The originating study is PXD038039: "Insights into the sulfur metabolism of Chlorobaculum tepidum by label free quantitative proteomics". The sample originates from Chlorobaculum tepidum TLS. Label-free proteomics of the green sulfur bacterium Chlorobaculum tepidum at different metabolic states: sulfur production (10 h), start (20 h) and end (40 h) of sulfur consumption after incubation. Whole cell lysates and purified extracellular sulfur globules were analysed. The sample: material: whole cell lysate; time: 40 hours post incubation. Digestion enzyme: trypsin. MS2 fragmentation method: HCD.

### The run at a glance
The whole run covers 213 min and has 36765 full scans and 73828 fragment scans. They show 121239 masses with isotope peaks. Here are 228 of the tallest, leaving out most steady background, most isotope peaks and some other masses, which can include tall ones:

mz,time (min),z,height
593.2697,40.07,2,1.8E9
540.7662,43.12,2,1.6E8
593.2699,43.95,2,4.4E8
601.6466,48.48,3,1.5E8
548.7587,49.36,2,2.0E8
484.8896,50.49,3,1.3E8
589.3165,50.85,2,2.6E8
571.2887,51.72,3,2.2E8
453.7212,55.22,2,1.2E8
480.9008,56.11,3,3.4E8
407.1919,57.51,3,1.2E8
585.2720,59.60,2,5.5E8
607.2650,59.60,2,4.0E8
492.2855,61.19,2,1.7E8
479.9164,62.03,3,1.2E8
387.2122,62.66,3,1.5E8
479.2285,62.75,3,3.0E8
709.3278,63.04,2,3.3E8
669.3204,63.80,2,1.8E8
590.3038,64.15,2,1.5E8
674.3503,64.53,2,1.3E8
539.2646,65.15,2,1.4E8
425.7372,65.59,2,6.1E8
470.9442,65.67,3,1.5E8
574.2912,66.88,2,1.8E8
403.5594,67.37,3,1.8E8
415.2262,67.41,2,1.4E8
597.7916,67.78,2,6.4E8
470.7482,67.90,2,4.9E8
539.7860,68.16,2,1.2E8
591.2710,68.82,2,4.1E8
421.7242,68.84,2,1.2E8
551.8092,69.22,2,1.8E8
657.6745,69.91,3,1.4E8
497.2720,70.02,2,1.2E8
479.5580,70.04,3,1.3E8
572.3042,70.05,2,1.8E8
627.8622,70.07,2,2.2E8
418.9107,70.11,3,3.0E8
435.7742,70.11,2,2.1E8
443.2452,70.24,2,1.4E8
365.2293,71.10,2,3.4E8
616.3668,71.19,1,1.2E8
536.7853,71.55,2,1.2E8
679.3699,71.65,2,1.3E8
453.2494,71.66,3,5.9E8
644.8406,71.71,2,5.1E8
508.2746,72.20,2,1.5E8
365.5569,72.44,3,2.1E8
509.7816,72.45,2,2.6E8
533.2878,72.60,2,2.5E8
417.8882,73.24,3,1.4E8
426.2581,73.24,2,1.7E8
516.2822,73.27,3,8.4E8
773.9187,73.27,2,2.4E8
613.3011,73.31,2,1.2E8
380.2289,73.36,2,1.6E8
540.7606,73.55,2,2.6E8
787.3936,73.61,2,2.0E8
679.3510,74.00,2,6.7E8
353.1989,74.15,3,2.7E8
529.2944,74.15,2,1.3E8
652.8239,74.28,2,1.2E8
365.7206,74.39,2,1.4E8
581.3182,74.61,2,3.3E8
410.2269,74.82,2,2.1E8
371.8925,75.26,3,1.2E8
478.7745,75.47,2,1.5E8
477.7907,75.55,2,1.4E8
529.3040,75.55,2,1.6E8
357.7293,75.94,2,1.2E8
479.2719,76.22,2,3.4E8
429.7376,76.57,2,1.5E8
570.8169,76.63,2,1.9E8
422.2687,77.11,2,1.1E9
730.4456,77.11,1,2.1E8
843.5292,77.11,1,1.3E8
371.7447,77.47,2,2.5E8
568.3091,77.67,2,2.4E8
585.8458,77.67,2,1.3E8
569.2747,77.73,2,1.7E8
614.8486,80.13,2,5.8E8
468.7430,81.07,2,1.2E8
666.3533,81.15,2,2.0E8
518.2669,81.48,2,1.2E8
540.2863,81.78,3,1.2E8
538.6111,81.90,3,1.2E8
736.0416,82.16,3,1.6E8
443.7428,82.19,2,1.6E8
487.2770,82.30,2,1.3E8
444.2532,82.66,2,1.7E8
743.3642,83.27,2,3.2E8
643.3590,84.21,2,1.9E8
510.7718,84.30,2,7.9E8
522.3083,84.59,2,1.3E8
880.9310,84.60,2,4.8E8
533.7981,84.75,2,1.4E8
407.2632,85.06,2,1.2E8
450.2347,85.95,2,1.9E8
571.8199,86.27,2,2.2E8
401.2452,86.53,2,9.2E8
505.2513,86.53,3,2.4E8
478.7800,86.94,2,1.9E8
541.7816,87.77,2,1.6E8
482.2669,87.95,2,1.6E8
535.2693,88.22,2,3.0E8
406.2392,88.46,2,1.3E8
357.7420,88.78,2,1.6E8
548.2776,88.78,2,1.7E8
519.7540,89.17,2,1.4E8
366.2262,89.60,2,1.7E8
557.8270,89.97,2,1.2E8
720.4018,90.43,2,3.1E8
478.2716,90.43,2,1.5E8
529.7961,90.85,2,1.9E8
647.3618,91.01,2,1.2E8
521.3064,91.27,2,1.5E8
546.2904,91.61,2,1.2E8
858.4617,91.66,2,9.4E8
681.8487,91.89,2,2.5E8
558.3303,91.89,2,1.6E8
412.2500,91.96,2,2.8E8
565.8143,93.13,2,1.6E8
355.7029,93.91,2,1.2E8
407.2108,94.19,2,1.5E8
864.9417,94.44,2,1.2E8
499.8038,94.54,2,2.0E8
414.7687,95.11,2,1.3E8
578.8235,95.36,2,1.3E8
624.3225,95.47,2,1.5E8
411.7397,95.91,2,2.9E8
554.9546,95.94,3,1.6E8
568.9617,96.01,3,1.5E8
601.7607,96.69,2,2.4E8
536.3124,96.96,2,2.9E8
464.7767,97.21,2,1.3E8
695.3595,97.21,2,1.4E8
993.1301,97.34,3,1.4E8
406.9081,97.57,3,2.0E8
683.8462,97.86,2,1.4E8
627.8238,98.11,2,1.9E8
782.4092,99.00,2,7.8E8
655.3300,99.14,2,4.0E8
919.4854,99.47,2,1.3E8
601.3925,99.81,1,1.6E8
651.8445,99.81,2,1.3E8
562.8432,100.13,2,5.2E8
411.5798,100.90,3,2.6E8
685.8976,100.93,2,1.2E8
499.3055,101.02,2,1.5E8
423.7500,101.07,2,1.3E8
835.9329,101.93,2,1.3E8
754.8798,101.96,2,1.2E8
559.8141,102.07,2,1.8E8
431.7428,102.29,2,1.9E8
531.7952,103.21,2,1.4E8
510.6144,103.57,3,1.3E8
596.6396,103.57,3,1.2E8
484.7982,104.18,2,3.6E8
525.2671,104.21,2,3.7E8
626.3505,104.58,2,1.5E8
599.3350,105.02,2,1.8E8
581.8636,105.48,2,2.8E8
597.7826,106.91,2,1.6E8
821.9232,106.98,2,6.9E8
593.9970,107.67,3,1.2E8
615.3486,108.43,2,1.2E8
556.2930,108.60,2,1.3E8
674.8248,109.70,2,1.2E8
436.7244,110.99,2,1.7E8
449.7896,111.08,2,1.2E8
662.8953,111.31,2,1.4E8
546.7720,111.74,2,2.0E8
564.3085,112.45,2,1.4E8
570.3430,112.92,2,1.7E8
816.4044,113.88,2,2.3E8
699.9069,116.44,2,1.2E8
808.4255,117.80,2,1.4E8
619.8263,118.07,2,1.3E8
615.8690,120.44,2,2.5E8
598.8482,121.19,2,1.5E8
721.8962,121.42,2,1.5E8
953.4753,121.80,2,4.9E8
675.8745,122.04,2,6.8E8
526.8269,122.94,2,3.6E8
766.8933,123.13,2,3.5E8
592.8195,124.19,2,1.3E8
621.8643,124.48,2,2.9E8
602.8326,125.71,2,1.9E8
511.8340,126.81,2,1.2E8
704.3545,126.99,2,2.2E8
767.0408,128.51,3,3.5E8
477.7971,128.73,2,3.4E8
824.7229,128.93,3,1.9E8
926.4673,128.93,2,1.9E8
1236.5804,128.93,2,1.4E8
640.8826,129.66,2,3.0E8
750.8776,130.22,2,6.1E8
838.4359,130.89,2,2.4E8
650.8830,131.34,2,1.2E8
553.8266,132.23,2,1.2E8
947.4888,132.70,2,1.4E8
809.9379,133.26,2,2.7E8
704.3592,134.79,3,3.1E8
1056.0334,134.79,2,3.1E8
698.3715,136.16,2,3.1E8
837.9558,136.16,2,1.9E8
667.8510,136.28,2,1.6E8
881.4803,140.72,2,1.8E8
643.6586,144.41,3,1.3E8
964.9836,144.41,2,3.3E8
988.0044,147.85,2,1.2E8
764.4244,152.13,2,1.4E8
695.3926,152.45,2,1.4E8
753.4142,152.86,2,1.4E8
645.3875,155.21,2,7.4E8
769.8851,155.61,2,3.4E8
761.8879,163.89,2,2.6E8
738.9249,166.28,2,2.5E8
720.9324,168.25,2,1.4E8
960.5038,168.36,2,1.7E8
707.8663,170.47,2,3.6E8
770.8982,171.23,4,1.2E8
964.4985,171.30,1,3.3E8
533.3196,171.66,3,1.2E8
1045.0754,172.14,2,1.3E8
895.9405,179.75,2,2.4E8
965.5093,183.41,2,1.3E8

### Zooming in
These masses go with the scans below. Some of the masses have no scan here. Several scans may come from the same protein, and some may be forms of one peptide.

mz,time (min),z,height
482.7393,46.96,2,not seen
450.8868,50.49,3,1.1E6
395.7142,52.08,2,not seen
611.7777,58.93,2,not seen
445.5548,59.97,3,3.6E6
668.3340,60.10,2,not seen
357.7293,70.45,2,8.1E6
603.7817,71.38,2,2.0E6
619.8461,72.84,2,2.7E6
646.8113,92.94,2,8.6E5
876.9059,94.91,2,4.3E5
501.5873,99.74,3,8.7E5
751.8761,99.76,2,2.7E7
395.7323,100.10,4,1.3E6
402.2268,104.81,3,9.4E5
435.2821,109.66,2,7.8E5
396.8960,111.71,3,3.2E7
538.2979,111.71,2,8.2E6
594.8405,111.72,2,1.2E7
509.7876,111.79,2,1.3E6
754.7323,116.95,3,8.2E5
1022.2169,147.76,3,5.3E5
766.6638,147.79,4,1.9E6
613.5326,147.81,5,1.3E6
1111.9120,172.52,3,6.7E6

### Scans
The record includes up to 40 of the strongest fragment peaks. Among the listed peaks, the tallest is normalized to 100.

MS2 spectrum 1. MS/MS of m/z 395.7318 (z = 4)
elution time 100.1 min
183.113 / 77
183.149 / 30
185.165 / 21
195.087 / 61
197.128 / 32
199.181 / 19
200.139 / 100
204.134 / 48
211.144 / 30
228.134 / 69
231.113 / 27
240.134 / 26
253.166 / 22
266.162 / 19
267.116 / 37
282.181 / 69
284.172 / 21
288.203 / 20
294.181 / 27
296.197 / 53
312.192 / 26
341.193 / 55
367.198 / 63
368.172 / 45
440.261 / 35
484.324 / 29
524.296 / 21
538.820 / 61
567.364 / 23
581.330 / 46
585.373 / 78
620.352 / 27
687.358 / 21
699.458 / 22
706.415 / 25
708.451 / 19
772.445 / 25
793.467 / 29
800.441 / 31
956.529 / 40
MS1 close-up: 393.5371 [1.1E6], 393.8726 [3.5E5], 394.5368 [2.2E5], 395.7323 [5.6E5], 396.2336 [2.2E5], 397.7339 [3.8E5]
Sequences that fit:
- INIYAARPGAIVGHK | firm, 99%
Protein: Small ribosomal subunit protein uS3 (rpsC, Q8KAH8)
Annotation: 200.14 a2 | 228.13 b2 | 266.16 y2-H2O | 284.17 y2 | 312.19 y9+++ | 341.19 y3 | 440.26 y4 | 538.82 y11++ | 956.53 b9

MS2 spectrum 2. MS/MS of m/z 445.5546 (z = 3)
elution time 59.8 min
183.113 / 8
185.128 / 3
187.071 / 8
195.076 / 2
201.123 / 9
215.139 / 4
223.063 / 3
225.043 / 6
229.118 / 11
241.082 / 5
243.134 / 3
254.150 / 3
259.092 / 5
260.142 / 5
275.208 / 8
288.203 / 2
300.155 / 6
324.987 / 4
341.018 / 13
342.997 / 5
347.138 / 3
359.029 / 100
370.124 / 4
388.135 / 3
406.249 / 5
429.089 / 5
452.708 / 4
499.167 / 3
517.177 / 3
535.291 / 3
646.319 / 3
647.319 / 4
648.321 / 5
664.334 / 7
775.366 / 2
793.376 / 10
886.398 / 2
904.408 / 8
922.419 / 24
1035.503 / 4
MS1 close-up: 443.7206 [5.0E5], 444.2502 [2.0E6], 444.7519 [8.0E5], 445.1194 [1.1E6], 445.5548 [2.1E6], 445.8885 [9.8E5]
Sequences that fit:
- LDAIEEEEMKK | firm, 99%
Protein: Small ribosomal subunit protein uS3 (rpsC, Q8KAH8)
Annotation: 201.12 a2 | 229.12 b2 | 275.21 y2 | 300.16 b3 | 370.12 EEE-H2O internal | 388.14 EEE internal | 406.25 y3 | 452.71 y7-H2O++ | 517.18 EEEE internal | 535.29 y4 | 646.32 y5-H2O | 664.33 y5 | 775.37 y6-H2O | 793.38 y6 | 904.41 y7-H2O | 922.42 y7 | 1035.50 y8

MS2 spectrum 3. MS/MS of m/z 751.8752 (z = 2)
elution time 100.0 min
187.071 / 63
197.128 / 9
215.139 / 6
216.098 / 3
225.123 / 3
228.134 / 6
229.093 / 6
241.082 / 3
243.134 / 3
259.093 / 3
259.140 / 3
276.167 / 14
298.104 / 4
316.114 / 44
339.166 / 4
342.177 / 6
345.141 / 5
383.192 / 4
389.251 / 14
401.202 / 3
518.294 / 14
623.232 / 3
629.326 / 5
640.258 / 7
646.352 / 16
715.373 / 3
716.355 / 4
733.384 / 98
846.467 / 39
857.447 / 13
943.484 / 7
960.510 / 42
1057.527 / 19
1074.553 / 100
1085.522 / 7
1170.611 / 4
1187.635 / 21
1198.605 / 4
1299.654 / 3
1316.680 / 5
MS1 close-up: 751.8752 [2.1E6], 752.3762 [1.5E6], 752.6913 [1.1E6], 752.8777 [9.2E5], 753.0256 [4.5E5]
Sequences that fit:
- GEEINNLSQELTR | firm, 99%
Protein: Small ribosomal subunit protein uS3 (rpsC, Q8KAH8)
Annotation: 187.07 b2 | 197.13 LT-H2O internal | 215.14 LT internal | 216.10 SQ internal | 225.12 EI-H2O internal | 228.13 IN internal | 229.09 NN internal | 241.08 EE-H2O internal | 243.13 EI internal | 259.09 EE internal | 259.14 y2-NH3 | 276.17 y2 | 298.10 b3-H2O | 316.11 b3 | 342.18 INN internal | 345.14 SQE internal | 389.25 y3 | 518.29 y4 | 629.33 y5-NH3 | 640.26 b6-NH3 | 646.35 y5 | 715.37 y6-H2O | 716.36 y6-NH3 | 733.38 y6 | 846.47 y7 | 943.48 y8-NH3 | 960.51 y8 | 1057.53 y9-NH3 | 1074.55 y9 | 1170.61 y10-NH3 | 1187.64 y10 | 1299.65 y11-NH3 | 1316.68 y11

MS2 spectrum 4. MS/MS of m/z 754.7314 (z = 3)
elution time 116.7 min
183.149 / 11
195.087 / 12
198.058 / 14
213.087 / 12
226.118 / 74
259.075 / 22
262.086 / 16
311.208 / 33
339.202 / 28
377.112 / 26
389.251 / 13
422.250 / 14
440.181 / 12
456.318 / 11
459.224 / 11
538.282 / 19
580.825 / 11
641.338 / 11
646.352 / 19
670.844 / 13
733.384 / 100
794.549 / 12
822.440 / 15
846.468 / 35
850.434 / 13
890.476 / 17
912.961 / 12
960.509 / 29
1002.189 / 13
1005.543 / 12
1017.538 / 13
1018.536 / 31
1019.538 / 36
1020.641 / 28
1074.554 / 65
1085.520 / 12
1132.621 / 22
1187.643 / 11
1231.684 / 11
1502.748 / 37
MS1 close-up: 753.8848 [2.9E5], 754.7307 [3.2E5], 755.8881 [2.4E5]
Against scan 3, the neutral mass is about 759.44 Da heavier. The peaks in common include scan 3's y3, y5, y6, y7, y8, y9 and y10.
Sequences that fit:
- PGAIVGHKGEEINNLSQELTR | firm, 99%
Protein: Small ribosomal subunit protein uS3 (rpsC, Q8KAH8)
Annotation: 195.09 GH internal | 226.12 b3 | 311.21 a4 | 339.20 b4 | 389.25 y3 | 422.25 VGHK internal | 538.28 b11++ | 646.35 y5 | 733.38 y6 | 846.47 y7 | 912.96 y16++ | 960.51 y8 | 1074.55 y9 | 1187.64 y10 | 1502.75 y13

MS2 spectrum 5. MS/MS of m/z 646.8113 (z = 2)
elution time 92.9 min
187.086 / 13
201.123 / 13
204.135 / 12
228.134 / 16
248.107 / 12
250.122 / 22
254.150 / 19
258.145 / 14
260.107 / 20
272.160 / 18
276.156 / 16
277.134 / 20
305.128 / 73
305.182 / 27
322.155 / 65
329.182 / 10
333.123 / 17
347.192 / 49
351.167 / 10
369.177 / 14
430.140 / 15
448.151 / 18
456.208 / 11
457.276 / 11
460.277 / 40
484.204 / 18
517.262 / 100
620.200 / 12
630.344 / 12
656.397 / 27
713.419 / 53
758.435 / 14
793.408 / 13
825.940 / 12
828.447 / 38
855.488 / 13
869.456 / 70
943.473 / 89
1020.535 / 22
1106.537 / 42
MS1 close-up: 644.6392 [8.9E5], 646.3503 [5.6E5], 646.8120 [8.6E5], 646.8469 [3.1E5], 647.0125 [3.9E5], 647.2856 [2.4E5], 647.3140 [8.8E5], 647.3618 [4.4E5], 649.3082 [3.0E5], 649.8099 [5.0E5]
Sequences that fit:
- WYDDGPVIAEK | firm, 99%
Protein: Small ribosomal subunit protein uS3 (rpsC, Q8KAH8)
Annotation: 254.15 GPV internal | 258.15 y2-H2O | 276.16 y2 | 322.16 a2 | 329.18 y3-H2O | 347.19 y3 | 369.18 DGPV internal | 460.28 y4 | 656.40 y6 | 713.42 y7 | 828.45 y8 | 943.47 y9 | 1106.54 y10

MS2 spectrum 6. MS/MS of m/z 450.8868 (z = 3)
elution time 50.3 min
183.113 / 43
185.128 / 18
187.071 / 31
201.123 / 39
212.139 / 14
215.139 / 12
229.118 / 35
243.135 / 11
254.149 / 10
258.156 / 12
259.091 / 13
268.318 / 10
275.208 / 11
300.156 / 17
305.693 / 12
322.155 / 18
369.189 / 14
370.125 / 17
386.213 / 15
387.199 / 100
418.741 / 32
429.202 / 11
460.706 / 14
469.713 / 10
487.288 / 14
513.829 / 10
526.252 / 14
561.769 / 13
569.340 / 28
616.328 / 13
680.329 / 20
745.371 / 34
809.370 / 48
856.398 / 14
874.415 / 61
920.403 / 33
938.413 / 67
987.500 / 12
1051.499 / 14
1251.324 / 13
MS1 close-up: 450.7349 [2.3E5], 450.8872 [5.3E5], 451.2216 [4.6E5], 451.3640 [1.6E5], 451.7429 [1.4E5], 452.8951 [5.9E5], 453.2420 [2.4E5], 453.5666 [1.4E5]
Relative to scan 2, this peptide measures about 16.00 Da heavier. Recurring here: scan 2's b2, b3 and y2. Shifted by that mass: that scan's y5 to 680.33, y6 to 809.37, y7 to 938.41, y8 to 1051.50.
Sequences that fit:
- LDAIEEEEM(ox)KK | firm, 99%
Protein: Small ribosomal subunit protein uS3 (rpsC, Q8KAH8)
Annotation: 201.12 a2 | 229.12 b2 | 275.21 y2 | 300.16 b3 | 460.71 y7-H2O++ | 469.71 y7++ | 487.29 y4-CH4SO | 526.25 y8++ | 561.77 y9++ | 616.33 y5-CH4SO | 680.33 y5 | 745.37 y6-CH4SO | 809.37 y6 | 874.42 y7-CH4SO | 920.40 y7-H2O | 938.41 y7 | 987.50 y8-CH4SO | 1051.50 y8

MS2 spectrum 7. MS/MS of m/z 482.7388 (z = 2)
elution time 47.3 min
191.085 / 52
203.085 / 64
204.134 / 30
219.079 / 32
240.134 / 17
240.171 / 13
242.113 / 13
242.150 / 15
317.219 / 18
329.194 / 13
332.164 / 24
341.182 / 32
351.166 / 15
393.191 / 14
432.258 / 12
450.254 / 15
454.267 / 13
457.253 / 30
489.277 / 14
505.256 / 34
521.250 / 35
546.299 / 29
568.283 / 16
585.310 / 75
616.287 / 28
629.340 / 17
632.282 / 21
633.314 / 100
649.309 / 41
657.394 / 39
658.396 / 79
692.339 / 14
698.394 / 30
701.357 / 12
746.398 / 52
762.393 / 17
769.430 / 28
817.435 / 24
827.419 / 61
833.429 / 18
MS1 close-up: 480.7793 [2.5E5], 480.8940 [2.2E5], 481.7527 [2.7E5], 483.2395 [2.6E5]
Sequences that fit:
- MAIQQAM(ox)R | fair, 80%
- M(ox)AIQQAMR | speculative, 20%
The site of the modification is ambiguous.
Protein: Small ribosomal subunit protein uS3 (rpsC, Q8KAH8)
Annotation, assuming the first: 203.09 b2 | 329.19 y3-CH4SO | 393.19 y3 | 457.25 y4-CH4SO | 521.25 y4 | 585.31 y5-CH4SO | 632.28 y5-NH3 | 649.31 y5 | 698.39 y6-CH4SO | 762.39 y6 | 769.43 y7-CH4SO | 833.43 y7

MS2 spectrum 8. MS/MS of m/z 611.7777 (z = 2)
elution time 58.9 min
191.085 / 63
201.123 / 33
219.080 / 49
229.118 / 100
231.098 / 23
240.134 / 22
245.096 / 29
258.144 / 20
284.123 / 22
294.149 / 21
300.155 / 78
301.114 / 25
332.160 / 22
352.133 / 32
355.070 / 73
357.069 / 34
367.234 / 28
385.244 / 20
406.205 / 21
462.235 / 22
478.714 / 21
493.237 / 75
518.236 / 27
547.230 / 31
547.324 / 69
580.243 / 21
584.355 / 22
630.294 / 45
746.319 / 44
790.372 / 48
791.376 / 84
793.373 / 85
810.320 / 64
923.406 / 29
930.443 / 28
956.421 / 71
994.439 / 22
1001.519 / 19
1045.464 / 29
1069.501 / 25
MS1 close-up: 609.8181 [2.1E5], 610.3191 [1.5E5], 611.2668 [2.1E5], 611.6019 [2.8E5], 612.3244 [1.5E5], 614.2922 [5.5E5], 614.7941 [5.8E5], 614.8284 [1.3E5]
Compared with scan 6, this peptide measures about 128.10 Da lighter. Recurring here: scan 6's b2 and b3. Moved by the same mass: that scan's y7 to 810.32 (y6 here), y8 to 923.41 (y7 here).
Sequences that fit:
- LDAIEEEEM(ox)K | good, 90%
Protein: Small ribosomal subunit protein uS3 (rpsC, Q8KAH8)
Annotation: 201.12 a2 | 229.12 b2 | 294.15 y2 | 300.16 b3 | 746.32 y6-CH4SO | 810.32 y6 | 923.41 y7 | 930.44 y8-CH4SO | 994.44 y8 | 1045.46 y9-CH4SO
Likely interfering peptide: M(ox)AEGQTEIYYHSGSSR [z=3] - 219.08 b2 | 406.21 y4 | 493.24 y5 | 630.29 y6 | 956.42 y8 | 1069.50 y9

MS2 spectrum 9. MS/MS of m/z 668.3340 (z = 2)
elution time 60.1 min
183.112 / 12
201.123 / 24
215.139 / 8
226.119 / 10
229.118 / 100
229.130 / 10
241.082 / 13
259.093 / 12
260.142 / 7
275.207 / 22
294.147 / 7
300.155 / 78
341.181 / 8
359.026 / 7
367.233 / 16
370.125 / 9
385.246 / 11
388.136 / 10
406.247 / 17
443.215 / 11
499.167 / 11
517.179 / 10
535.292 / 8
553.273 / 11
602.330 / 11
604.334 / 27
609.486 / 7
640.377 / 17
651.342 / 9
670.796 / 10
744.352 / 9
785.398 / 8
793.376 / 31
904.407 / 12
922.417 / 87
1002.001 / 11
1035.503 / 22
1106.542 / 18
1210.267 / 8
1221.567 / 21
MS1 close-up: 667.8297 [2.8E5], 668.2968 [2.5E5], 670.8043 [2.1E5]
Sequences that fit:
- LDAIEEEEMKK as its M+1 isotope | good, 90%
Protein: Small ribosomal subunit protein uS3 (rpsC, Q8KAH8)
Annotation: 201.12 a2 | 229.12 b2 | 241.08 EE-H2O internal | 259.09 EE internal | 260.14 MK internal | 275.21 y2 | 300.16 b3 | 370.13 EEE-H2O internal | 388.14 EEE internal | 406.25 y3 | 443.22 AIEE internal | 517.18 EEEE internal | 535.29 y4 | 793.38 y6 | 904.41 y7-H2O | 922.42 y7 | 1035.50 y8 | 1106.54 y9 | 1221.57 y10

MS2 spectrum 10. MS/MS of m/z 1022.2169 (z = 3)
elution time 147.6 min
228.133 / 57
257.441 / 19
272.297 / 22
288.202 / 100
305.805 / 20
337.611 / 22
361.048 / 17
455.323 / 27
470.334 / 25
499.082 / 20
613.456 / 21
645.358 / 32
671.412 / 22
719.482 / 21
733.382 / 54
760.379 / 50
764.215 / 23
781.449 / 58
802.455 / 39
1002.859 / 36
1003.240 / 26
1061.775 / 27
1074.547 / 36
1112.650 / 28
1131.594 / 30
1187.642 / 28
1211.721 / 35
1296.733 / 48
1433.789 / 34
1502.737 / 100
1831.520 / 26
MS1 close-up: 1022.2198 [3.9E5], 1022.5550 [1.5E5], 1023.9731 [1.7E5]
Sequences that fit:
- INIYAARPGAIVGHKGEEINNLSQELTR as its M+1 isotope | good, 90%
Protein: Small ribosomal subunit protein uS3 (rpsC, Q8KAH8)
Annotation: 228.13 b2 | 733.38 y6 | 781.45 b15++ | 802.46 b7 | 1074.55 y9 | 1131.59 y21++ | 1187.64 y10 | 1296.73 b13 | 1433.79 b14 | 1502.74 y13

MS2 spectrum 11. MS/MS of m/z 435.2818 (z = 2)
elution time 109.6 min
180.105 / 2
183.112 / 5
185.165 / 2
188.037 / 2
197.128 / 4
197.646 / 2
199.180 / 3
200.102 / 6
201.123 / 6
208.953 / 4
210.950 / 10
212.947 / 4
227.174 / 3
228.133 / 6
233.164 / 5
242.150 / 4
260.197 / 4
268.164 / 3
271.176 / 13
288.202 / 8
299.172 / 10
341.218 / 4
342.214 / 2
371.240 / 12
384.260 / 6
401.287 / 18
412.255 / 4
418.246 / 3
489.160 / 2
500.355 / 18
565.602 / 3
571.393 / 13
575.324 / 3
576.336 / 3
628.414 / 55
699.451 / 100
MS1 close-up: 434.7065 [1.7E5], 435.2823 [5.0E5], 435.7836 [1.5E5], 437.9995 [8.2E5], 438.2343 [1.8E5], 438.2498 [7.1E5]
Sequences that fit:
- GIAGAVLLR | firm, 99%
Protein: Putative 3-methyladenine DNA glycosylase (CT1853, Q8KBD5)
Annotation: 199.18 LL-CO internal | 200.10 AGA internal | 227.17 LL internal | 228.13 GAV internal | 242.15 b3 | 271.18 y2-NH3 | 288.20 y2 | 299.17 b4 | 341.22 GAVL internal | 384.26 y3-NH3 | 401.29 y3 | 500.36 y4 | 571.39 y5 | 628.41 y6 | 699.45 y7

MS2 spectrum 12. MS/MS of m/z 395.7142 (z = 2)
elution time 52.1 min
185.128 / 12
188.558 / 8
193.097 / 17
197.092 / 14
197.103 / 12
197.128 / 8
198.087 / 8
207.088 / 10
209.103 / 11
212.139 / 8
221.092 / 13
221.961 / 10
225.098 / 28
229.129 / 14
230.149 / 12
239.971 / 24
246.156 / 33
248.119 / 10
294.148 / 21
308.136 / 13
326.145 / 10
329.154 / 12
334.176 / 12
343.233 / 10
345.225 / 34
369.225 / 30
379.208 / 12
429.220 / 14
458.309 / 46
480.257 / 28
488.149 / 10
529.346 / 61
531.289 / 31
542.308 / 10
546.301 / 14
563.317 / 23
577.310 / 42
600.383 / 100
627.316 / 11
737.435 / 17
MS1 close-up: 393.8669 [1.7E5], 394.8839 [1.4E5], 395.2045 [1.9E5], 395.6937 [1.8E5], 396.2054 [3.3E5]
Sequences that fit:
- VNPTGFR | good, 90%
Protein: Small ribosomal subunit protein uS3 (rpsC, Q8KAH8)
Annotation: 197.09 b2-NH3 | 294.15 b3-NH3 | 379.21 y3 | 480.26 y4 | 577.31 y5
Likely interfering peptide: GGM(ox)TSHAALVAR [z=3] - 246.16 y2 | 345.23 y3 | 458.31 y4 | 529.35 y5 | 600.38 y6

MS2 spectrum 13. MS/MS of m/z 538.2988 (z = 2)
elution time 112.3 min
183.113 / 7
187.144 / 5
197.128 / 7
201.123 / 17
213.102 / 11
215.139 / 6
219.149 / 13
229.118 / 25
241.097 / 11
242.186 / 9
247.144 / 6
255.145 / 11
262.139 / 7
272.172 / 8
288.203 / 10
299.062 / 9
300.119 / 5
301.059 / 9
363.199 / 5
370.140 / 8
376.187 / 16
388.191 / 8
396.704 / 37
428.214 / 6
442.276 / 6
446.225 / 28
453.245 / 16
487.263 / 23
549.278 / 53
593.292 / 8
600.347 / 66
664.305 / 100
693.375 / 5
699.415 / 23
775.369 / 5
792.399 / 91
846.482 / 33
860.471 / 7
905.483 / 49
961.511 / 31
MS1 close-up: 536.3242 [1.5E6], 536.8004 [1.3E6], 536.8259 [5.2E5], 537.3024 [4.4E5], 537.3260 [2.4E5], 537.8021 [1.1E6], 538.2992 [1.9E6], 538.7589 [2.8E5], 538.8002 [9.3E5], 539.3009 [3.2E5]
Sequences that fit:
- GIIKDWTSR | firm, 99%
Protein: Small ribosomal subunit protein uS3 (rpsC, Q8KAH8)
Annotation: 242.19 IK internal | 363.20 y3 | 388.19 y6-NH3++ | 396.70 y6++ | 453.25 y7++ | 549.28 y4 | 664.31 y5 | 775.37 y6-NH3 | 792.40 y6 | 905.48 y7

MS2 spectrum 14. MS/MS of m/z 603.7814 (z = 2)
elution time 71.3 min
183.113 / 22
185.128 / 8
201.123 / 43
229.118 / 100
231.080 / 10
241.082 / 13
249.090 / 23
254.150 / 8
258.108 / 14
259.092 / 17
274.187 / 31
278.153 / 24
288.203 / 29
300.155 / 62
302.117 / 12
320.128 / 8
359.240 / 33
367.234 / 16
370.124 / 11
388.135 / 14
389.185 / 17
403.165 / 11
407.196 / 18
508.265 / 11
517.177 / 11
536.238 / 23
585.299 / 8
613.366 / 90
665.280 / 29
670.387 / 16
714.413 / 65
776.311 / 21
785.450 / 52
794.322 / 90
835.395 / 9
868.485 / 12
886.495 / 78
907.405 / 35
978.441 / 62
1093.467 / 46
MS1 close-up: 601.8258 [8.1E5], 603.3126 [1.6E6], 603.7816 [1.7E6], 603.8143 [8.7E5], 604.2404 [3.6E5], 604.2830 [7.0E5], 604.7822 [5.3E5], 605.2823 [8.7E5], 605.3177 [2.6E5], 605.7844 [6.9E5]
Against scan 8, this peptide measures about 15.99 Da lighter. Recurring here: scan 8's b2 and b3. Moved by the same mass: scan 8's y2 to 278.15, y6 to 794.32, y7 to 907.41, y8 to 978.44.
Sequences that fit:
- LDAIEEEEMK | firm, 99%
Protein: Small ribosomal subunit protein uS3 (rpsC, Q8KAH8)
Annotation: 185.13 AI internal | 201.12 a2 | 229.12 b2 | 241.08 EE-H2O internal | 259.09 EE internal | 278.15 y2 | 300.16 b3 | 370.12 EEE-H2O internal | 388.14 EEE internal | 389.19 y3-H2O | 407.20 y3 | 517.18 EEEE internal | 536.24 y4 | 665.28 y5 | 776.31 y6-H2O | 794.32 y6 | 907.41 y7 | 978.44 y8 | 1093.47 y9
Likely interfering peptide: ATM(ox)TATPVELR [z=2] - 288.20 y2 | 320.13 b3 | 613.37 y5 | 714.41 y6 | 785.45 y7 | 886.50 y8

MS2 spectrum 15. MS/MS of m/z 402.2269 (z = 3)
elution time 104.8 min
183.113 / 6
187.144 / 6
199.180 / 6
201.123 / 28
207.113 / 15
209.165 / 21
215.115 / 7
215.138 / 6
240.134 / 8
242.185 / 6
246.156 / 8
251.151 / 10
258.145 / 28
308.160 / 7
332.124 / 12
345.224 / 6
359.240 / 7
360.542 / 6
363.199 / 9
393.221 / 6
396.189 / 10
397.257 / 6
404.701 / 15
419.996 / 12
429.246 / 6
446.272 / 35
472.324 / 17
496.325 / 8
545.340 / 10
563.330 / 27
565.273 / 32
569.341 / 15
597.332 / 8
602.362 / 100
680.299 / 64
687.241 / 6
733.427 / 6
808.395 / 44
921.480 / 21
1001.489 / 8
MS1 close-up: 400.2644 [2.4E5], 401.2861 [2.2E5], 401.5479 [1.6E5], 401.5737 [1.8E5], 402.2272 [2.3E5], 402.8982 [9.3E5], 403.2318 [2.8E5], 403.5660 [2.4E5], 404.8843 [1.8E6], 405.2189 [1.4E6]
Sequences that fit:
- LGIIKDW(ox)TSR | good, 90%
Protein: Small ribosomal subunit protein uS3 (rpsC, Q8KAH8)
Annotation: 363.20 y3 | 396.19 y6-NH3++ | 404.70 y6++ | 565.27 y4 | 680.30 y5 | 808.40 y6 | 921.48 y7

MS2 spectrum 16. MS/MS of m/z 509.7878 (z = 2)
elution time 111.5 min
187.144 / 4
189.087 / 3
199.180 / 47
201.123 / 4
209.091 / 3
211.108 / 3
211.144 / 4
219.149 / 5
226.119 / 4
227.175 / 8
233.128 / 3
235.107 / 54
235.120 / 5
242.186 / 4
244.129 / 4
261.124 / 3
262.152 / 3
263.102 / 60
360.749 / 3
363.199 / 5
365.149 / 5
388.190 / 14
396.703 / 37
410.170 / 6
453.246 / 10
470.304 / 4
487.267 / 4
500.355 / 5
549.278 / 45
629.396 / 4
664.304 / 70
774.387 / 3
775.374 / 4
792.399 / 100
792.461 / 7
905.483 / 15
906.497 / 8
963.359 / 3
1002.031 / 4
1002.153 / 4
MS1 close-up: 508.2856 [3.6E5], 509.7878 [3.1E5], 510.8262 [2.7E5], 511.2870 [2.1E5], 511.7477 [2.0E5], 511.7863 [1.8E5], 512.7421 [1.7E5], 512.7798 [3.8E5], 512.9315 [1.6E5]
Relative to scan 13, the neutral mass is about 57.02 Da lighter. Recurring here: that scan's y3, y4, y5, y6, y6++, y7 and y7++.
Sequences that fit:
- IIKDWTSR | firm, 99%
Protein: Small ribosomal subunit protein uS3 (rpsC, Q8KAH8)
Annotation: 189.09 TS internal | 199.18 a2 | 227.18 b2 | 242.19 IK internal | 244.13 KD internal | 262.15 y2 | 363.20 y3 | 388.19 y6-NH3++ | 396.70 y6++ | 453.25 y7++ | 549.28 y4 | 664.30 y5 | 774.39 y6-H2O | 775.37 y6-NH3 | 792.40 y6 | 905.48 y7

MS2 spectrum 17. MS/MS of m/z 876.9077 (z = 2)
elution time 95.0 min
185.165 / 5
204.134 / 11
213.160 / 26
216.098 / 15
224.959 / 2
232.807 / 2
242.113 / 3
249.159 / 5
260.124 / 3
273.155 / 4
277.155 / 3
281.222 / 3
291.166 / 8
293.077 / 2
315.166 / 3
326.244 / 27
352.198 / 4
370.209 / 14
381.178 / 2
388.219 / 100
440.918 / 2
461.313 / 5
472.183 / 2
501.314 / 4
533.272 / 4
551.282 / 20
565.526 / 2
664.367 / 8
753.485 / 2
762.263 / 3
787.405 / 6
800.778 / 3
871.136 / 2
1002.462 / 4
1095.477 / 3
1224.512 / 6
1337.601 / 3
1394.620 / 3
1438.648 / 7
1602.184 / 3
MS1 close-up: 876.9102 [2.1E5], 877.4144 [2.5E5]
Sequences that fit: unknown

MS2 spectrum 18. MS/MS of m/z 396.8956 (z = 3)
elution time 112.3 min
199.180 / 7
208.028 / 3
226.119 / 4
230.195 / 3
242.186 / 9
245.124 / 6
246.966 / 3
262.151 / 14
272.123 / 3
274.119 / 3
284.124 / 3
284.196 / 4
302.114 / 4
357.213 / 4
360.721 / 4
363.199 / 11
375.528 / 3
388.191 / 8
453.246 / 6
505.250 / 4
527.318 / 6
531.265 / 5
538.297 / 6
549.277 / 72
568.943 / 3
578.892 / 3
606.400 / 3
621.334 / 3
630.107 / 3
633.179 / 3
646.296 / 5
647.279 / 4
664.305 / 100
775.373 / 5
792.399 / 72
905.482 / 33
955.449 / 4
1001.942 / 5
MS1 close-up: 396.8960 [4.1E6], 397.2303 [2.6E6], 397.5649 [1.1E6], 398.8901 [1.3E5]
Against scan 15, the neutral mass is about 15.99 Da lighter. The peaks in common include that scan's y3. Moved by the same mass: scan 15's y4 to 549.28, y5 to 664.31, y6 to 792.40, y7 to 905.48.
Sequences that fit:
- LGIIKDWTSR | firm, 99%
Protein: Small ribosomal subunit protein uS3 (rpsC, Q8KAH8)
Annotation: 242.19 IK internal | 245.12 y2-NH3 | 262.15 y2 | 274.12 DW-CO internal | 284.20 b3 | 302.11 DW internal | 357.21 IKD internal | 363.20 y3 | 388.19 y6-NH3++ | 453.25 y7++ | 531.27 y4-H2O | 538.30 y9++ | 549.28 y4 | 646.30 y5-H2O | 647.28 y5-NH3 | 664.31 y5 | 775.37 y6-NH3 | 792.40 y6 | 905.48 y7

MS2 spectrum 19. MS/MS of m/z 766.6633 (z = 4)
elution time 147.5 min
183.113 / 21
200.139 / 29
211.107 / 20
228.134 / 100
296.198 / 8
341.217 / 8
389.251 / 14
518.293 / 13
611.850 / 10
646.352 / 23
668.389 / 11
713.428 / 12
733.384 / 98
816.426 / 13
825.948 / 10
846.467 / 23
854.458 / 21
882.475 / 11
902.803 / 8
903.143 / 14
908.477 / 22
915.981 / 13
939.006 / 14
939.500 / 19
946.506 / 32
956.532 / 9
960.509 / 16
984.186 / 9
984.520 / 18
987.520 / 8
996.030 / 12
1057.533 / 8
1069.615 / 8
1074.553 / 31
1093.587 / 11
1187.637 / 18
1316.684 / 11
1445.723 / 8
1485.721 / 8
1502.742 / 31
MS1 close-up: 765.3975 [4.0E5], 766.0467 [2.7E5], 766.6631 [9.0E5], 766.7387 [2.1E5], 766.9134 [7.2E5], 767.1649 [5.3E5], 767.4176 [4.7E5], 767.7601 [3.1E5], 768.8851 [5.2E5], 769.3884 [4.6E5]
Relative to scan 4, the neutral mass is about 801.45 Da heavier. The peaks in common include scan 4's y3, y6, y7, y8, y9, y10 and y13. Shifted by that mass, divided by the ion's charge: scan 4's b11++ to 939.01 (b18++ here).
Sequences that fit:
- INIYAARPGAIVGHKGEEINNLSQELTR | firm, 98%
Protein: Small ribosomal subunit protein uS3 (rpsC, Q8KAH8)
Annotation: 200.14 a2 | 211.11 b2-NH3 | 228.13 b2 | 341.22 b3 | 389.25 y3 | 518.29 y4 | 611.85 b12-NH3++ | 646.35 b6 | 733.38 y6 | 846.47 y7 | 882.48 b8-NH3 | 908.48 y25+++ | 939.01 b18++ | 939.50 b9-NH3 | 956.53 b9 | 960.51 y8 | 984.19 y27+++ | 984.52 y27+++ isotope | 1057.53 y9-NH3 | 1074.55 y9 | 1187.64 y10 | 1316.68 y11 | 1445.72 y12 | 1485.72 y13-NH3 | 1502.74 y13

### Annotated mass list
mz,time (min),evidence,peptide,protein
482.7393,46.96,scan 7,MAIQQAM(ox)R (site uncertain),rpsC
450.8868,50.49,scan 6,LDAIEEEEM(ox)KK,rpsC
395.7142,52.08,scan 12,VNPTGFR,rpsC
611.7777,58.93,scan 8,LDAIEEEEM(ox)K,rpsC
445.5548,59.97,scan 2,LDAIEEEEMKK,rpsC
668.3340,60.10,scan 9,LDAIEEEEMKK as its M+1 isotope,rpsC
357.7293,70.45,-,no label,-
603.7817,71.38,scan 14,LDAIEEEEMK,rpsC
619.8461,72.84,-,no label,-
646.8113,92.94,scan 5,WYDDGPVIAEK,rpsC
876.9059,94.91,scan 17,no label,-
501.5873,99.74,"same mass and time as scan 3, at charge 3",GEEINNLSQELTR,rpsC
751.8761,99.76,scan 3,GEEINNLSQELTR,rpsC
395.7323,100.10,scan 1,INIYAARPGAIVGHK,rpsC
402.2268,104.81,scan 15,LGIIKDW(ox)TSR,rpsC
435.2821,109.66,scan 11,GIAGAVLLR,CT1853
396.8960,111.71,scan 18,LGIIKDWTSR,rpsC
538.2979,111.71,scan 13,GIIKDWTSR,rpsC
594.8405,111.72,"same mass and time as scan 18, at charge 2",LGIIKDWTSR,rpsC
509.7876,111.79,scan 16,IIKDWTSR,rpsC
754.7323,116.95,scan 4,PGAIVGHKGEEINNLSQELTR,rpsC
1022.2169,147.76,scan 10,INIYAARPGAIVGHKGEEINNLSQELTR as its M+1 isotope,rpsC
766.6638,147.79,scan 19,INIYAARPGAIVGHKGEEINNLSQELTR,rpsC
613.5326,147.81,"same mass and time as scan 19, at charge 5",INIYAARPGAIVGHKGEEINNLSQELTR,rpsC
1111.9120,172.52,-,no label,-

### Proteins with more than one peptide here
- Scans 1, 2, 3, 4, 5, 6, 7, 8, 9, 10, 12, 13, 14, 15, 16, 18 and 19: 12 peptides of Small ribosomal subunit protein uS3 (rpsC, Q8KAH8). These scans cover residues 5-32, 68-95, 138-145 and 214-224 of its 253 residues.